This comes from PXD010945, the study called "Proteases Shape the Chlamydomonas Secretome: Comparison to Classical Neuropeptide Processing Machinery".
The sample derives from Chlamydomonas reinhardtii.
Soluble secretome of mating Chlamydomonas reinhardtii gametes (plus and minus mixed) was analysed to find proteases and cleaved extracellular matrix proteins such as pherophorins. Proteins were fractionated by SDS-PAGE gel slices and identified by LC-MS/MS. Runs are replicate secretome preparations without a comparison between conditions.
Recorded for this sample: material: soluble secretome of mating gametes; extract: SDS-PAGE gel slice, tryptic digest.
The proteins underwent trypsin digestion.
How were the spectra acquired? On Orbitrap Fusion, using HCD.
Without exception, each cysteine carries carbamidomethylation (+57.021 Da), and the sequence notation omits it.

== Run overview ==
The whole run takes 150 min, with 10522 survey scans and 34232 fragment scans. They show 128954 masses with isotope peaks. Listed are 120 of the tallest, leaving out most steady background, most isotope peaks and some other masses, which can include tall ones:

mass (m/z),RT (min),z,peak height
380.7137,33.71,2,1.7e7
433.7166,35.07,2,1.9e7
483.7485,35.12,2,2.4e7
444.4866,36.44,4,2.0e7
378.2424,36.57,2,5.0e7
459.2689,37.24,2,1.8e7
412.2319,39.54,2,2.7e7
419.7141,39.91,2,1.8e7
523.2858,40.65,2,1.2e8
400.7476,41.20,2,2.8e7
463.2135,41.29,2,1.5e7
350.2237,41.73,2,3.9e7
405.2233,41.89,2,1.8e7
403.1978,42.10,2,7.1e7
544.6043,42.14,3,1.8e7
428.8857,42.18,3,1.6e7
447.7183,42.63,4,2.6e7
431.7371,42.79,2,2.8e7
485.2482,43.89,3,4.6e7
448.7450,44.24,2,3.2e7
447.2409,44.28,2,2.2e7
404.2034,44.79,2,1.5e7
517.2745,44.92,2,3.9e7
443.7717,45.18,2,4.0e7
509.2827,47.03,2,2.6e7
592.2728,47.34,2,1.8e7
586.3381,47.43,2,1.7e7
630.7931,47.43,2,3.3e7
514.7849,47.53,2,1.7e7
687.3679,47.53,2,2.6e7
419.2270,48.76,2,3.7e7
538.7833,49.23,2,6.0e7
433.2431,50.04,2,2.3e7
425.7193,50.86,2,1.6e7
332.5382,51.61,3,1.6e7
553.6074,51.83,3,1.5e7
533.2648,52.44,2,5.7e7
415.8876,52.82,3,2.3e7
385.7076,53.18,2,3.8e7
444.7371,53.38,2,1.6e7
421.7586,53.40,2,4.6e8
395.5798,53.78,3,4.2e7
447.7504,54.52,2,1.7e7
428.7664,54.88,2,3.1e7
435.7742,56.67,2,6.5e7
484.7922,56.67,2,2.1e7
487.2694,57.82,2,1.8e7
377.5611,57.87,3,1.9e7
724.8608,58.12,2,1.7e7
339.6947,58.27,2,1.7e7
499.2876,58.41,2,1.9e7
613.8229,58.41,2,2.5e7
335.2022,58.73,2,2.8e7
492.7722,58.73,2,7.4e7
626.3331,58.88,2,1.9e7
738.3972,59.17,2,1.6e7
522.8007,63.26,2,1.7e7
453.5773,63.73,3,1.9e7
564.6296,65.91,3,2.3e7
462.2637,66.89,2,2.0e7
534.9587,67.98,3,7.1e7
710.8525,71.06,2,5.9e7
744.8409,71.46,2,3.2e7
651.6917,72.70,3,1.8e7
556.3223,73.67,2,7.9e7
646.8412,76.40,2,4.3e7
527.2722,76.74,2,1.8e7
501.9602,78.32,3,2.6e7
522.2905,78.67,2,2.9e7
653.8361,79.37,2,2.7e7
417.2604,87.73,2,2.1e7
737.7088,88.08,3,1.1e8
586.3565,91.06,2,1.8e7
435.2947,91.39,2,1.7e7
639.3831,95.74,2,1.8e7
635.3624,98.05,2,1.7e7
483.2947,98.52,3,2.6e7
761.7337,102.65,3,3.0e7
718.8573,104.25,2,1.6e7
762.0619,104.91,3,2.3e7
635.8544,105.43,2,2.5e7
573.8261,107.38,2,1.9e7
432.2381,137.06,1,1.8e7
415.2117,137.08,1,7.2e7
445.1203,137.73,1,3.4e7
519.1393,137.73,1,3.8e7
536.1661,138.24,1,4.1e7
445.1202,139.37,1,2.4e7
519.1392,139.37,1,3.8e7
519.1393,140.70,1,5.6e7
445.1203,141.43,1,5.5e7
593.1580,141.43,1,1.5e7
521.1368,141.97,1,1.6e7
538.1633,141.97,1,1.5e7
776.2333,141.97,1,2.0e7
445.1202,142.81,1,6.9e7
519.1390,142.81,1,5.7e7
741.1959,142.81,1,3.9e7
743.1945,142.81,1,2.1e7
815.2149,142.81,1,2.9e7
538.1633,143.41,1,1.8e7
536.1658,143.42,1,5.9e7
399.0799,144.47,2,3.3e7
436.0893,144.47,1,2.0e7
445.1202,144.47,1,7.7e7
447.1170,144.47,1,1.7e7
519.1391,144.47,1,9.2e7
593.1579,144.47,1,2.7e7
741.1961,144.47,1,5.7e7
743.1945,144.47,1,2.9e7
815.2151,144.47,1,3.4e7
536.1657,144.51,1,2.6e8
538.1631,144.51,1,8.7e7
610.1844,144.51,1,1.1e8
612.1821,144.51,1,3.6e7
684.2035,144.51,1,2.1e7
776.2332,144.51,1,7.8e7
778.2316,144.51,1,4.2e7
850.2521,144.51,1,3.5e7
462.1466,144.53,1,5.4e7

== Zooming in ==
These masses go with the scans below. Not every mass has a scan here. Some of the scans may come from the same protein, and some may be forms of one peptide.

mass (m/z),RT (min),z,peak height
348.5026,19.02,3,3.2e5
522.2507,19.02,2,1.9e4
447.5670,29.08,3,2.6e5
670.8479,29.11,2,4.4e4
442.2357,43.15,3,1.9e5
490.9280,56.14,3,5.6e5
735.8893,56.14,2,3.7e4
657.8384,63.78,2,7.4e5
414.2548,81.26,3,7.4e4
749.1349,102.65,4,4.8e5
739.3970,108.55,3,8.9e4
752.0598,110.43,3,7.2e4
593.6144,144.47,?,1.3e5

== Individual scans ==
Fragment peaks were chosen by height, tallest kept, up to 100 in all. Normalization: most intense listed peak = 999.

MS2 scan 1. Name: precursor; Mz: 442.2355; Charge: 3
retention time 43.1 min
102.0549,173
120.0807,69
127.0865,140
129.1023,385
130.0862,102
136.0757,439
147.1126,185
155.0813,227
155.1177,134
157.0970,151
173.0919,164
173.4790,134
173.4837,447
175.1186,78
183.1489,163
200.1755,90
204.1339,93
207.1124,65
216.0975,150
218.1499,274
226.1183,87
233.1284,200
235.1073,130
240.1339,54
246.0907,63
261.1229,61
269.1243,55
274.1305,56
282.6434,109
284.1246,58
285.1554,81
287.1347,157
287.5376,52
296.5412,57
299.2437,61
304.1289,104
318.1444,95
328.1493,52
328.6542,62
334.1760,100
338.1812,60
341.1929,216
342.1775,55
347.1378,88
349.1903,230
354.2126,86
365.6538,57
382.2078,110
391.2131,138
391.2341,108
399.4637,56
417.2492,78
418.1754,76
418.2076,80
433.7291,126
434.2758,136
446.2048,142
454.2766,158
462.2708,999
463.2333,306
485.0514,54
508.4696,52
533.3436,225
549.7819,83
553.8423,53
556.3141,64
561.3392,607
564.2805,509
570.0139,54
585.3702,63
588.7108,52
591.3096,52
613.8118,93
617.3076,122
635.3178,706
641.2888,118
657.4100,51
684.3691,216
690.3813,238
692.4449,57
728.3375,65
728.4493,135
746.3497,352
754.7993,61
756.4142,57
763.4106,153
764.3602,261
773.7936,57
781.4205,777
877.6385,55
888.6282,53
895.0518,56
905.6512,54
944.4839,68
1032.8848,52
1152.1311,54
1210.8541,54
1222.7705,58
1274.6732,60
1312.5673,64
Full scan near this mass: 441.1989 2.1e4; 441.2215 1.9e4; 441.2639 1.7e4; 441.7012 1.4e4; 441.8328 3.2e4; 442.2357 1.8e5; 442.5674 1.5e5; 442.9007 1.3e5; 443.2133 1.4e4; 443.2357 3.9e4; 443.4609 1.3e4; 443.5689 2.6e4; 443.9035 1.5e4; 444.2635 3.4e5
Peptide call: KVYAVEATNMAK
Confidence: 0.99
Protein: Protein arginine N-methyltransferase domain-containing protein (CHLRE_12g558100v5, A8JGX5)
Peaks accounted for: 102.0549 [immonium E], 129.1023 [y1-H2O], 130.0862 [y1-NH3], 136.0757 [immonium Y], 147.1126 [y1], 200.1755 [a2], 218.1499 [y2], 269.1243 [ATN-H2O internal], 274.1305 [y5-NH3++], 282.6434 [y5++], 287.1347 [ATN internal], 334.1760 [VYA internal], 347.1378 [TNM internal], 349.1903 [y3], 391.2341 [b3], 418.1754 [ATNM internal], 434.2758 [a4], 446.2048 [y4-NH3], 462.2708 [b4], 463.2333 [y4], 533.3436 [a5], 561.3392 [b5], 564.2805 [y5], 617.3076 [y6-H2O], 635.3178 [y6], 690.3813 [b6], 746.3497 [y7-H2O], 764.3602 [y7]
Apparently also in the isolation window: VGAGPYPTEIHGK, 3+, precursor 442.57. Ions: 157.0970 [b2], 204.1339 [y2], 285.1554 [b4], 341.1929 [y3], 382.2078 [b5], 454.2766 [y4], 684.3691 [y6], 781.4205 [y7], 944.4839 [y8]

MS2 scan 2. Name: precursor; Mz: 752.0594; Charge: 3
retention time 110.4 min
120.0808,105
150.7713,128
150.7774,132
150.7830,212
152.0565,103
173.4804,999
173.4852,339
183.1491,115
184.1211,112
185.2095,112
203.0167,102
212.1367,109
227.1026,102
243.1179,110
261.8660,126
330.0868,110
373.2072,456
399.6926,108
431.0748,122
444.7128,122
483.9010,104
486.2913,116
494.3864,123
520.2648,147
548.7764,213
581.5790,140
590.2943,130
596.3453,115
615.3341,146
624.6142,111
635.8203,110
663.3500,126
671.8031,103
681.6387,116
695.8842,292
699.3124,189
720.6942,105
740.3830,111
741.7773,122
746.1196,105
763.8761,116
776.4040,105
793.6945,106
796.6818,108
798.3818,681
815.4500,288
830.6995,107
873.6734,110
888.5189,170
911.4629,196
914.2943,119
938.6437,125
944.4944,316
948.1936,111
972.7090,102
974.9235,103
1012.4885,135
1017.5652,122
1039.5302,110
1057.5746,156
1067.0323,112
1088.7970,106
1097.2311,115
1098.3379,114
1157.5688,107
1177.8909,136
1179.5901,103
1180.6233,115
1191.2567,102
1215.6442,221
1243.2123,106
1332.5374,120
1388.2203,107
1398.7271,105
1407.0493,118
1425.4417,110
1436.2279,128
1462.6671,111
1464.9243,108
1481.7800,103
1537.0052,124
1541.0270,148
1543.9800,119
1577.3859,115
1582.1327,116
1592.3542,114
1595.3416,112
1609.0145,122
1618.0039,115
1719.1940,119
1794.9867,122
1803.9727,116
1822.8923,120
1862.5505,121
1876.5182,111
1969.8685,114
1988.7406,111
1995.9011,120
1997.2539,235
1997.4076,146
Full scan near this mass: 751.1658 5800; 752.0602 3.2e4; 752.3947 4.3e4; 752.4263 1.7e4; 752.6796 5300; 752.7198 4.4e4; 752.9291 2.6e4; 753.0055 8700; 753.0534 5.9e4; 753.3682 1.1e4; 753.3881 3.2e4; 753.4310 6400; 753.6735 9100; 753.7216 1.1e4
Peptide call: M(+15.99)SHVVEVIQGTIESIELPEK
Confidence: 0.99
Protein: Protein arginine N-methyltransferase domain-containing protein (CHLRE_12g558100v5, A8JGX5)
Peaks accounted for: 373.2072 [y3], 399.6926 [b7++], 486.2913 [y4], 520.2648 [b9++], 548.7764 [b10++], 590.2943 [b11-H2O++], 615.3341 [y5], 663.3500 [y12-H2O++], 699.3124 [b6], 763.8761 [b14++], 798.3818 [b7], 815.4500 [y7], 911.4629 [b8], 944.4944 [y8], 1039.5302 [b9], 1057.5746 [y9], 1179.5901 [b11-H2O], 1215.6442 [y11]

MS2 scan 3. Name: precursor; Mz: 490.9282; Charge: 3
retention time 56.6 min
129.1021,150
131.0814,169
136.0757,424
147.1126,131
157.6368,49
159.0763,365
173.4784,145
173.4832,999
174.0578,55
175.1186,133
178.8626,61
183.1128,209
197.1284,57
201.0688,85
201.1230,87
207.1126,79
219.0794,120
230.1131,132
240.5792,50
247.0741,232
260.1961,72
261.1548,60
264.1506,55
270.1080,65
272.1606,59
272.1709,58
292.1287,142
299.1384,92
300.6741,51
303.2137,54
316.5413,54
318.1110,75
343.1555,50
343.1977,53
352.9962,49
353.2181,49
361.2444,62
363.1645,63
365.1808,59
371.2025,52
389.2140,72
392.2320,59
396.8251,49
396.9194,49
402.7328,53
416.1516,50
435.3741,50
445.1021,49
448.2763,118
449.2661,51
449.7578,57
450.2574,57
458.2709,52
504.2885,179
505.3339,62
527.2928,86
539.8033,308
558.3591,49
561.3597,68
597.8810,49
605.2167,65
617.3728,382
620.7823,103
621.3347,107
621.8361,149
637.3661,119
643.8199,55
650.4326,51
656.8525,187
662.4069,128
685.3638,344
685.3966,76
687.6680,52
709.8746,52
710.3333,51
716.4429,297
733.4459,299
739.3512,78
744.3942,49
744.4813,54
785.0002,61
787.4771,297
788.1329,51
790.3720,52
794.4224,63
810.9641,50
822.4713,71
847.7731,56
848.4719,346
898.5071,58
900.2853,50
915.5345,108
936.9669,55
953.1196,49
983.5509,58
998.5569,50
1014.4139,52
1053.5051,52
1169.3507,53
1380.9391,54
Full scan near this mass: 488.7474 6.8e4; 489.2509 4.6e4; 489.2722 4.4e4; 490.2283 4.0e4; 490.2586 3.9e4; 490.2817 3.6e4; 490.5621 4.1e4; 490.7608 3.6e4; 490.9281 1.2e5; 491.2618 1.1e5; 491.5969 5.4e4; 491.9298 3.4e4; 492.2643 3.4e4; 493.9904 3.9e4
Peptide call: TGAYYQAVLSNKR
Confidence: 0.99
Protein: Protein arginine N-methyltransferase domain-containing protein (CHLRE_12g558100v5, A8JGX5)
Peaks accounted for: 131.0814 [a2], 136.0757 [immonium Y], 159.0763 [b2], 175.1186 [y1], 230.1131 [b3], 292.1287 [GAY internal], 300.6741 [y5-NH3++], 303.2137 [y2], 363.1645 [YQA internal], 449.2661 [y8-H2O++], 449.7578 [y8-NH3++], 450.2574 [y8-NH3++ isotope], 458.2709 [y8++], 504.2885 [y4], 539.8033 [y9++], 617.3728 [y5], 621.3347 [y10++], 621.8361 [y10++ isotope], 656.8525 [y11++], 685.3638 [y12++], 716.4429 [y6], 787.4771 [y7], 898.5071 [y8-NH3], 915.5345 [y8]

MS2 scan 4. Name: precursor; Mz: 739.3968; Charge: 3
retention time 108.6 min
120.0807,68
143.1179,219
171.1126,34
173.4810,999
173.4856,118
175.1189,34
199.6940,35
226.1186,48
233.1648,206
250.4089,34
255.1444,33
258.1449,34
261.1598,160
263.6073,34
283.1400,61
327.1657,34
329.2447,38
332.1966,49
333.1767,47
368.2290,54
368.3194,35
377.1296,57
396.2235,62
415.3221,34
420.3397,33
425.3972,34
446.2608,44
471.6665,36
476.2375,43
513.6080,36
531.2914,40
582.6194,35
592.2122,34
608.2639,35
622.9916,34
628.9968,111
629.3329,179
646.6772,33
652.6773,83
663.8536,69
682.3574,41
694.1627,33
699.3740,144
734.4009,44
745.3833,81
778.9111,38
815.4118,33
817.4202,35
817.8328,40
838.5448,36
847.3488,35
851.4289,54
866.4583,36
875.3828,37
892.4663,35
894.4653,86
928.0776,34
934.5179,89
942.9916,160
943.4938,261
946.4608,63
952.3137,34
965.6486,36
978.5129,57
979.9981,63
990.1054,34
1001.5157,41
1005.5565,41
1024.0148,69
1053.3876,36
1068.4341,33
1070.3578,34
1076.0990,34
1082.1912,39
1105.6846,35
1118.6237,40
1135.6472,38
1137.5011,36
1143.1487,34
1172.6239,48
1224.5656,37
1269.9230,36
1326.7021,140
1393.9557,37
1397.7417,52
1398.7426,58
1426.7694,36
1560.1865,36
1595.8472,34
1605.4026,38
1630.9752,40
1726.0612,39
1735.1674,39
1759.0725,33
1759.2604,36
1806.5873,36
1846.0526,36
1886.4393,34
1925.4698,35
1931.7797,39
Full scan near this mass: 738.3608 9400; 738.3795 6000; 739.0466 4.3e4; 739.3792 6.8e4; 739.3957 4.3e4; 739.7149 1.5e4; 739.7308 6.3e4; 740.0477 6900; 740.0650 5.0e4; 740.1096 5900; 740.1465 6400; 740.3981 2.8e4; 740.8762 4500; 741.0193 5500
Peptide call: FLAPGGALYPSHASIFMAPIR
Confidence: 0.99
Protein: Protein arginine N-methyltransferase domain-containing protein (CHLRE_12g558100v5, A8JGX5)
Peaks accounted for: 120.0807 [immonium F], 175.1189 [y1], 226.1186 [APG internal], 233.1648 [a2], 261.1598 [b2], 283.1400 [APGG internal], 332.1966 [b3], 368.2290 [y3-NH3], 396.2235 [PGGAL internal], 628.9968 [y18+++], 629.3329 [y18+++ isotope], 652.6773 [y19+++], 663.8536 [y12++], 734.4009 [y6], 745.3833 [y13++], 894.4653 [y17++], 934.5179 [y8], 942.9916 [y18++], 943.4938 [y18++ isotope], 978.5129 [y19++], 1005.5565 [y9], 1326.7021 [y12]
Apparently also in the isolation window: GISSSDISAPQLIESFHLADK, 3+, precursor 739.05. Ions: 171.1126 [b2], 258.1449 [b3], 333.1767 [y3], 446.2608 [y4], 817.4202 [y7], 946.4608 [y8], 1172.6239 [y10], 1397.7417 [y12]

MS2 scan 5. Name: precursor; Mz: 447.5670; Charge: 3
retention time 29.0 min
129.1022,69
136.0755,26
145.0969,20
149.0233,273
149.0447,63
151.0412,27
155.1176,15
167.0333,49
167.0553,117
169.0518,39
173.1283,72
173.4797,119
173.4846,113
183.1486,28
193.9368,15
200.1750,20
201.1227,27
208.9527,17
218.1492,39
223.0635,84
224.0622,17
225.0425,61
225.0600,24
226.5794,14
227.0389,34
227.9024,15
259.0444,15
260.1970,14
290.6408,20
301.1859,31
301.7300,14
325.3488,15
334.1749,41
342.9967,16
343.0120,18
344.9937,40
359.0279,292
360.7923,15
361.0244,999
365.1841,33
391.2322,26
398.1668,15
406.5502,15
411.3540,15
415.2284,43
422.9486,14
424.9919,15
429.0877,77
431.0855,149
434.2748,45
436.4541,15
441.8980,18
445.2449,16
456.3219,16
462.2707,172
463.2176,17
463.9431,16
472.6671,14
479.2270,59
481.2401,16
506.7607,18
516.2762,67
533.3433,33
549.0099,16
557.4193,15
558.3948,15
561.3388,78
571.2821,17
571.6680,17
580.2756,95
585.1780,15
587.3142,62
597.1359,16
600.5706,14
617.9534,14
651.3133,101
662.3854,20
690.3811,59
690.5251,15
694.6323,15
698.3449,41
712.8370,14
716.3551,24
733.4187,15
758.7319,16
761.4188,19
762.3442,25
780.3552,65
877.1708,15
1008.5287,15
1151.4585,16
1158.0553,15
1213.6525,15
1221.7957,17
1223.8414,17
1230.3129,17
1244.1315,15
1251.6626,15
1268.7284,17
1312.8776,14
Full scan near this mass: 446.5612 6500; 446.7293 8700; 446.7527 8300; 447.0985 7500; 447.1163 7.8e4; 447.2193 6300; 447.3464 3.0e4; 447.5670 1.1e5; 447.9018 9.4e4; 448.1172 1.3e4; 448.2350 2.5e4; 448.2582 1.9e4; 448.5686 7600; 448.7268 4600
Against scan 1, this peptide measures about 15.99 Da heavier. Shared peaks include that scan's b3, b4, b5, b6 and y2. Moved by the same mass, divided by the ion's charge: that scan's y3 to 365.1841, y4 to 479.2270, y5 to 580.2756, y5++ to 290.6408, y6 to 651.3133.
Peptide call: KVYAVEATNM(+15.99)AK
Confidence: 0.99
Protein: Protein arginine N-methyltransferase domain-containing protein (CHLRE_12g558100v5, A8JGX5)
Peaks accounted for: 129.1022 [y1-H2O], 136.0755 [immonium Y], 200.1750 [a2], 201.1227 [y2-NH3], 218.1492 [y2], 290.6408 [y5++], 301.1859 [y3-CH4SO], 365.1841 [y3], 391.2322 [b3], 415.2284 [y4-CH4SO], 434.2748 [a4], 445.2449 [b4-NH3], 462.2707 [b4], 479.2270 [y4], 516.2762 [y5-CH4SO], 533.3433 [a5], 561.3388 [b5], 580.2756 [y5], 587.3142 [y6-CH4SO], 651.3133 [y6], 662.3854 [a6], 690.3811 [b6], 716.3551 [y7-CH4SO], 733.4187 [a7], 761.4188 [b7], 762.3442 [y7-H2O], 780.3552 [y7]

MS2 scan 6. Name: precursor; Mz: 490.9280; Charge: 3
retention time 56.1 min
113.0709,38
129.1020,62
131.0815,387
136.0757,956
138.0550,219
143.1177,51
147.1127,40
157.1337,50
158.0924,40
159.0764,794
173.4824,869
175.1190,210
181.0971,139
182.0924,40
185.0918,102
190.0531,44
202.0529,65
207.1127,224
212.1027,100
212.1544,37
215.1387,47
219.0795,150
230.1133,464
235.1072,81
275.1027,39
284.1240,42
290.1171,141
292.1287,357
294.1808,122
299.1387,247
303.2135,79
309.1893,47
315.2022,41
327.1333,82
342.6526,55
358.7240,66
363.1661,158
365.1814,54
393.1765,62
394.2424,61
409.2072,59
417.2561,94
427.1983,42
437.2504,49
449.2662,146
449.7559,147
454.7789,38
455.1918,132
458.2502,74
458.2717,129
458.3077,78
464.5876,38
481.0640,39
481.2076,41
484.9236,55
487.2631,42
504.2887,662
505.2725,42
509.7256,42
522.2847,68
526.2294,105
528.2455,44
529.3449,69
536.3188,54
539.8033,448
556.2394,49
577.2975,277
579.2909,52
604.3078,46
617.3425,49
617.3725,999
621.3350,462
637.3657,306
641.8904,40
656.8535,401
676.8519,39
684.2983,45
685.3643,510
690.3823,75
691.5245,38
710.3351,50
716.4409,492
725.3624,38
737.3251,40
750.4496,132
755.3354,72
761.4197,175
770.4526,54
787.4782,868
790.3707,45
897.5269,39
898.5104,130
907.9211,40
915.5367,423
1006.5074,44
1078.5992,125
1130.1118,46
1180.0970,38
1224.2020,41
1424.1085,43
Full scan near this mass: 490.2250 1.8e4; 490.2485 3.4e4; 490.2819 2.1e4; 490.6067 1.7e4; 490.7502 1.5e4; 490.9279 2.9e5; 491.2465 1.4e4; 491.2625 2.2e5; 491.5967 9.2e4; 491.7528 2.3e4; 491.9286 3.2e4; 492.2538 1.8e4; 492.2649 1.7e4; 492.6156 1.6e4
The same precursor as scan 3. The peaks in common include scan 3's y6, y7, y8, y8++, y9++, y10++, y11++ and y12++.
Peptide call: TGAYYQAVLSNKR
Confidence: 0.99
Protein: Protein arginine N-methyltransferase domain-containing protein (CHLRE_12g558100v5, A8JGX5)
Peaks accounted for: 131.0815 [a2], 136.0757 [immonium Y], 158.0924 [y1-NH3], 159.0764 [b2], 175.1190 [y1], 207.1127 [AY-CO internal], 212.1027 [b3-H2O], 230.1133 [b3], 235.1072 [AY internal], 292.1287 [YQ internal], 299.1387 [YY-CO internal], 303.2135 [y2], 309.1893 [y5++], 327.1333 [YY internal], 358.7240 [y6++], 363.1661 [YQA internal], 365.1814 [a4], 393.1765 [b4], 394.2424 [y7++], 417.2561 [y3], 449.2662 [y8-H2O++], 449.7559 [y8-NH3++], 455.1918 [YYQ internal], 458.2717 [y8++], 484.9236 [p-H2O+++], 487.2631 [y4-NH3], 504.2887 [y4], 526.2294 [AYYQ internal], 528.2455 [a5], 539.8033 [y9++], 556.2394 [b5], 617.3725 [y5], 621.3350 [y10++], 656.8535 [y11++], 676.8519 [y12-NH3++], 684.2983 [b6], 685.3643 [y12++], 716.4409 [y6], 737.3251 [b7-H2O], 755.3354 [b7], 770.4526 [y7-NH3], 787.4782 [y7], 897.5269 [y8-H2O], 898.5104 [y8-NH3], 915.5367 [y8], 1078.5992 [y9]

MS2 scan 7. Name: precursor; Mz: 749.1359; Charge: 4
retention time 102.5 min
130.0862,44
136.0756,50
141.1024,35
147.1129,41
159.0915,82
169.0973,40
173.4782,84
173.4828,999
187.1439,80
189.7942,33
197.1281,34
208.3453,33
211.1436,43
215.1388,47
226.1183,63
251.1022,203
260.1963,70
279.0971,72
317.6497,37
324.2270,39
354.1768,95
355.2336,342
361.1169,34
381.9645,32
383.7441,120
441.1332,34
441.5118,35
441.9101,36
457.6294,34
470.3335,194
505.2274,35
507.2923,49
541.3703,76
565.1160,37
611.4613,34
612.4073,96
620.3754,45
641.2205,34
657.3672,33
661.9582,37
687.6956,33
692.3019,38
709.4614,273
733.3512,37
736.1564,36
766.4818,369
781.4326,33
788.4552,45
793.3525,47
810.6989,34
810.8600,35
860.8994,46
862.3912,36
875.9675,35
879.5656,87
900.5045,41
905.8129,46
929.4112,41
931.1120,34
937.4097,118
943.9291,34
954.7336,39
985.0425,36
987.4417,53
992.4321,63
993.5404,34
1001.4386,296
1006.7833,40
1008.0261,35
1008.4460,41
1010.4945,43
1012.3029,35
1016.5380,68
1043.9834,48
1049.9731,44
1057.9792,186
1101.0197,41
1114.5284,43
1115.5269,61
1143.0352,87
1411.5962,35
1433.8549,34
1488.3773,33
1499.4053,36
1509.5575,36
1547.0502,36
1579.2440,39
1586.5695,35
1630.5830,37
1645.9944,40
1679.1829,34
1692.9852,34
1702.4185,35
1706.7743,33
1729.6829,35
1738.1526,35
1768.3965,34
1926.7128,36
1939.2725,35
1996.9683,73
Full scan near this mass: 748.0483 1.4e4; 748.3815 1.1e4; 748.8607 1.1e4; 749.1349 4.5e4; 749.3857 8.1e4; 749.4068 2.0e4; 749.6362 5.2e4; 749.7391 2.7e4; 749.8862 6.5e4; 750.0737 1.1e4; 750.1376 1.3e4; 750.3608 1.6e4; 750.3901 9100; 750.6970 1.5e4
Peptide call: DYYLHTSQWTDTHPQQLLGPAAPIIK
Confidence: 0.99
Protein: Protein arginine N-methyltransferase domain-containing protein (CHLRE_12g558100v5, A8JGX5)
Peaks accounted for: 130.0862 [y1-NH3], 136.0756 [immonium Y], 141.1024 [PA-CO internal], 147.1129 [y1], 159.0915 [immonium W], 169.0973 [PA internal], 187.1439 [y3++], 211.1436 [PI internal], 226.1183 [PQ internal], 251.1022 [a2], 260.1963 [y2], 279.0971 [b2], 324.2270 [PII internal], 354.1768 [PQQ internal], 355.2336 [y7++], 383.7441 [y8++], 470.3335 [y4], 541.3703 [y5], 612.4073 [y6], 692.3019 [b5], 709.4614 [y7], 766.4818 [y8], 793.3525 [b6], 879.5656 [y9], 900.5045 [y17++], 905.8129 [y24+++], 937.4097 [b15++], 992.4321 [b16-H2O++], 993.5404 [y18++], 1001.4386 [b16++], 1008.4460 [b8], 1057.9792 [b17++], 1114.5284 [b18++], 1143.0352 [b19++]

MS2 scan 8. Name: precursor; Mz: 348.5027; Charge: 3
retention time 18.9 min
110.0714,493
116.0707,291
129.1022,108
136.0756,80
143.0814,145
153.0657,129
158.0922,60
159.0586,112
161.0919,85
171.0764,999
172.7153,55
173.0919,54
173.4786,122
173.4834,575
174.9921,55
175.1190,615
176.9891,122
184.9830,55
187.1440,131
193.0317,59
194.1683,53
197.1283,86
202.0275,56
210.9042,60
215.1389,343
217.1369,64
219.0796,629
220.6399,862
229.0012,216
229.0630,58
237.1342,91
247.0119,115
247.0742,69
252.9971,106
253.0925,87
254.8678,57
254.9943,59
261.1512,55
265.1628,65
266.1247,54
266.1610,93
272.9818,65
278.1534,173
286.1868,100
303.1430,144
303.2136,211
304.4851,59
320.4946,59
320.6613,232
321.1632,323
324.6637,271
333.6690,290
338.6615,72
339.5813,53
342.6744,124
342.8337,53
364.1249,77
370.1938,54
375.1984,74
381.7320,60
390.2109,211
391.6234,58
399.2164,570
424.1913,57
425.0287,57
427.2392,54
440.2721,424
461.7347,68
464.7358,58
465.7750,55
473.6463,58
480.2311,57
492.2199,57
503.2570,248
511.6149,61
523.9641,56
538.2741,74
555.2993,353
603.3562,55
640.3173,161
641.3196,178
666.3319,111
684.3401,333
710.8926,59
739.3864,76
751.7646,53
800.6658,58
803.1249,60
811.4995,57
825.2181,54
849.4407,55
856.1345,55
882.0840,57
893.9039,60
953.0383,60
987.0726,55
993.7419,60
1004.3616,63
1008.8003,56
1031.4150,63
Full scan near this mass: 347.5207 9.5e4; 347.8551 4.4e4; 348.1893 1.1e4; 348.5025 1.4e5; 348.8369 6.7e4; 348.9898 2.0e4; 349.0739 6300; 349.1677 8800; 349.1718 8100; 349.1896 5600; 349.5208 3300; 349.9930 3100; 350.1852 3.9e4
Peptide call: DMLEDHKR
Confidence: 0.99
Protein: Protein arginine N-methyltransferase domain-containing protein (CHLRE_12g558100v5, A8JGX5)
Peaks accounted for: 110.0714 [immonium H], 158.0922 [y1-NH3], 175.1190 [y1], 219.0796 [a2], 220.6399 [y3++], 229.0630 [b2-H2O], 247.0742 [b2], 253.0925 [DH internal], 266.1610 [HK internal], 278.1534 [y4++], 286.1868 [y2-NH3], 303.2136 [y2], 333.6690 [y5-H2O++], 342.6744 [y5++], 390.2109 [y6-H2O++], 399.2164 [y6++], 440.2721 [y3], 464.7358 [y7++], 538.2741 [y4-NH3], 555.2993 [y4], 666.3319 [y5-H2O], 684.3401 [y5]
Apparently also in the isolation window: STLVHQAER, 3+, precursor 347.52. Ions: 375.1984 [y3], 503.2570 [y4], 640.3173 [y5], 739.3864 [y6]

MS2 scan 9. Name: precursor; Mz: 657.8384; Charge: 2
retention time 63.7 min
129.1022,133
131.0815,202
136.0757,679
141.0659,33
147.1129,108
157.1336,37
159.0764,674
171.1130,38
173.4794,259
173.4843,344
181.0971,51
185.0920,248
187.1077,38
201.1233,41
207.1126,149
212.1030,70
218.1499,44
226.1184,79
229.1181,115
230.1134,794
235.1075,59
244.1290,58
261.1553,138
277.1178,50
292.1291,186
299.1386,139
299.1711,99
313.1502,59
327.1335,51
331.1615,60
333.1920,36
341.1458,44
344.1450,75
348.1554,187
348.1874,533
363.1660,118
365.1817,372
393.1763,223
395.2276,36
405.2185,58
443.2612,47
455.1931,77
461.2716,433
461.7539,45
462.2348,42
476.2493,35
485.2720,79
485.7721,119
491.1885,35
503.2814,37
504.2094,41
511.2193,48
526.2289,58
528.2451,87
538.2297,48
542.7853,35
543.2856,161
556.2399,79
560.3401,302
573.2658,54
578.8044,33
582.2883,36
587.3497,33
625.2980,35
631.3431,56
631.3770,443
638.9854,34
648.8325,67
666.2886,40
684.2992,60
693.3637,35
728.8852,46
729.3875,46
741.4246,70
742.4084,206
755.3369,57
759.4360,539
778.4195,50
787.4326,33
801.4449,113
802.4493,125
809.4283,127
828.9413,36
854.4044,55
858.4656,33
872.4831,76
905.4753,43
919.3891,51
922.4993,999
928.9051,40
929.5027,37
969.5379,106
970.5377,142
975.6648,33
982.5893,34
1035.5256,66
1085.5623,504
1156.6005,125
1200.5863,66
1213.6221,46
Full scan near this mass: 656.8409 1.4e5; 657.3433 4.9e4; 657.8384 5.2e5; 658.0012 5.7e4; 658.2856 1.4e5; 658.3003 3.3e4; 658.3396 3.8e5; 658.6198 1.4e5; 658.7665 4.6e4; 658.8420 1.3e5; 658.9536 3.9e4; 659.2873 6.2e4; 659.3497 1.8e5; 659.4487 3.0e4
Against scan 6, the neutral mass is about 156.10 Da lighter. The peaks in common include scan 6's b2, b3, b4, b5, b6 and b7. Moved by the same mass: scan 6's y2 to 147.1129 (y1 here), y3 to 261.1553 (y2 here), y4 to 348.1874 (y3 here), y5 to 461.2716 (y4 here), y6 to 560.3401 (y5 here).
Peptide call: TGAYYQAVLSNK
Confidence: 0.99
Protein: Protein arginine N-methyltransferase domain-containing protein (CHLRE_12g558100v5, A8JGX5)
Peaks accounted for: 129.1022 [y1-H2O], 131.0815 [a2], 136.0757 [immonium Y], 141.0659 [b2-H2O], 147.1129 [y1], 159.0764 [b2], 171.1130 [AV internal], 201.1233 [LS internal], 207.1126 [AY-CO internal], 212.1030 [b3-H2O], 230.1134 [b3], 235.1075 [AY internal], 244.1290 [y2-NH3], 261.1553 [y2], 292.1291 [YQ internal], 299.1386 [YY-CO internal], 299.1711 [QAV internal], 327.1335 [YY internal], 331.1615 [y3-NH3], 348.1874 [y3], 363.1660 [YQA internal], 365.1817 [a4], 393.1763 [b4], 443.2612 [y4-H2O], 455.1931 [YYQ internal], 461.2716 [y4], 461.7539 [y8++], 462.2348 [YQAV internal], 526.2289 [AYYQ internal], 528.2451 [a5], 538.2297 [b5-H2O], 543.2856 [y9++], 556.2399 [b5], 560.3401 [y5], 578.8044 [y10++], 631.3770 [y6], 648.8325 [p-H2O++], 666.2886 [b6-H2O], 684.2992 [b6], 741.4246 [y7-H2O], 742.4084 [y7-NH3], 755.3369 [b7], 759.4360 [y7], 854.4044 [b8], 905.4753 [y8-NH3], 922.4993 [y8], 1085.5623 [y9], 1156.6005 [y10], 1213.6221 [y11]
Apparently also in the isolation window: IDDPAGLQDGLAK, 2+, precursor 656.84. Ions: 218.1499 [y2], 229.1181 [b2], 344.1450 [b3], 503.2814 [y5], 631.3431 [y6], 801.4449 [y8], 872.4831 [y9], 969.5379 [y10]

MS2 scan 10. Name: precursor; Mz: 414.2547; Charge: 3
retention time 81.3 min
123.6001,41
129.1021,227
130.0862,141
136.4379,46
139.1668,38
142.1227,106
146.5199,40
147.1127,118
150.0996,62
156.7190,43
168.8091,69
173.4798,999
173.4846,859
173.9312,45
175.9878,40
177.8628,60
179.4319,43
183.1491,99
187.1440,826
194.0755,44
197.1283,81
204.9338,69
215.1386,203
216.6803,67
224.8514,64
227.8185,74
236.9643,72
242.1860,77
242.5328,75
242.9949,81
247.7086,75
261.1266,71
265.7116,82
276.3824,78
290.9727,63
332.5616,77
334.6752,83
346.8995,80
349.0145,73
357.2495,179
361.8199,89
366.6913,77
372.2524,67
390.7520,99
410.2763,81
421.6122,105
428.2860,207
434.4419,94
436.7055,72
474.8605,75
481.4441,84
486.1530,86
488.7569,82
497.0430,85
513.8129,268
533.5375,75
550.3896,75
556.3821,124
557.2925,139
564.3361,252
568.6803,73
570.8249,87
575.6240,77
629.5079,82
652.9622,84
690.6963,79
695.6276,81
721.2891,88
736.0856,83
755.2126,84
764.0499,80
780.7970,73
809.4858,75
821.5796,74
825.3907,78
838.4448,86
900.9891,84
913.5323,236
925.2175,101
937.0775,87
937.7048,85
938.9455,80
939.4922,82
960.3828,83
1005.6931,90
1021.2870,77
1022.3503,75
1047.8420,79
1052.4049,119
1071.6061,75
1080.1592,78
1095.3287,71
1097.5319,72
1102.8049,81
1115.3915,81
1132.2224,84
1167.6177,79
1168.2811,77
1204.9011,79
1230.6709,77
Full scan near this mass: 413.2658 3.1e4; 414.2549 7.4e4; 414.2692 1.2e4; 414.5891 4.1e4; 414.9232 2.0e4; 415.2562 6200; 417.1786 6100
Peptide call: LTLDELKAPLK
Confidence: 0.99
Protein: Protein arginine N-methyltransferase domain-containing protein (CHLRE_12g558100v5, A8JGX5)
Peaks accounted for: 129.1021 [y1-H2O], 130.0862 [y1-NH3], 147.1127 [y1], 187.1440 [a2], 197.1283 [b2-H2O], 215.1386 [b2], 242.1860 [y2-H2O], 357.2495 [y3], 390.7520 [y7-H2O++], 410.2763 [y4-H2O], 428.2860 [y4], 513.8129 [y9++], 556.3821 [y5], 564.3361 [y10++], 913.5323 [y8]

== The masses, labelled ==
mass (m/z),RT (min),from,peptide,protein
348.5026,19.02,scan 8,DMLEDHKR,Protein arginine N-methyltransferase domain-containing protein (A8JGX5)
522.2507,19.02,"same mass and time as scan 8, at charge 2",DMLEDHKR,Protein arginine N-methyltransferase domain-containing protein (A8JGX5)
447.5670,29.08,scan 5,KVYAVEATNM(+15.99)AK,Protein arginine N-methyltransferase domain-containing protein (A8JGX5)
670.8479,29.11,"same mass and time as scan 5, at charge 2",KVYAVEATNM(+15.99)AK,Protein arginine N-methyltransferase domain-containing protein (A8JGX5)
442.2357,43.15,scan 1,KVYAVEATNMAK,Protein arginine N-methyltransferase domain-containing protein (A8JGX5)
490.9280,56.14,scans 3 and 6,TGAYYQAVLSNKR,Protein arginine N-methyltransferase domain-containing protein (A8JGX5)
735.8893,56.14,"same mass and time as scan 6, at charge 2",TGAYYQAVLSNKR,Protein arginine N-methyltransferase domain-containing protein (A8JGX5)
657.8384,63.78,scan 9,TGAYYQAVLSNK,Protein arginine N-methyltransferase domain-containing protein (A8JGX5)
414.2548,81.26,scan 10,LTLDELKAPLK,Protein arginine N-methyltransferase domain-containing protein (A8JGX5)
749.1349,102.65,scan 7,DYYLHTSQWTDTHPQQLLGPAAPIIK,Protein arginine N-methyltransferase domain-containing protein (A8JGX5)
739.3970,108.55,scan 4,FLAPGGALYPSHASIFMAPIR,Protein arginine N-methyltransferase domain-containing protein (A8JGX5)
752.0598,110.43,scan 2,M(+15.99)SHVVEVIQGTIESIELPEK,Protein arginine N-methyltransferase domain-containing protein (A8JGX5)
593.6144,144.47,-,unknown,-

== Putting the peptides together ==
- Scans 1, 2, 3, 4, 5, 6, 7, 8, 9 and 10: 8 peptides of Protein arginine N-methyltransferase domain-containing protein (CHLRE_12g558100v5, A8JGX5). These scans cover residues 39-59, 87-98, 109-128, 157-177, 223-248 and 254-264 of its 378 residues.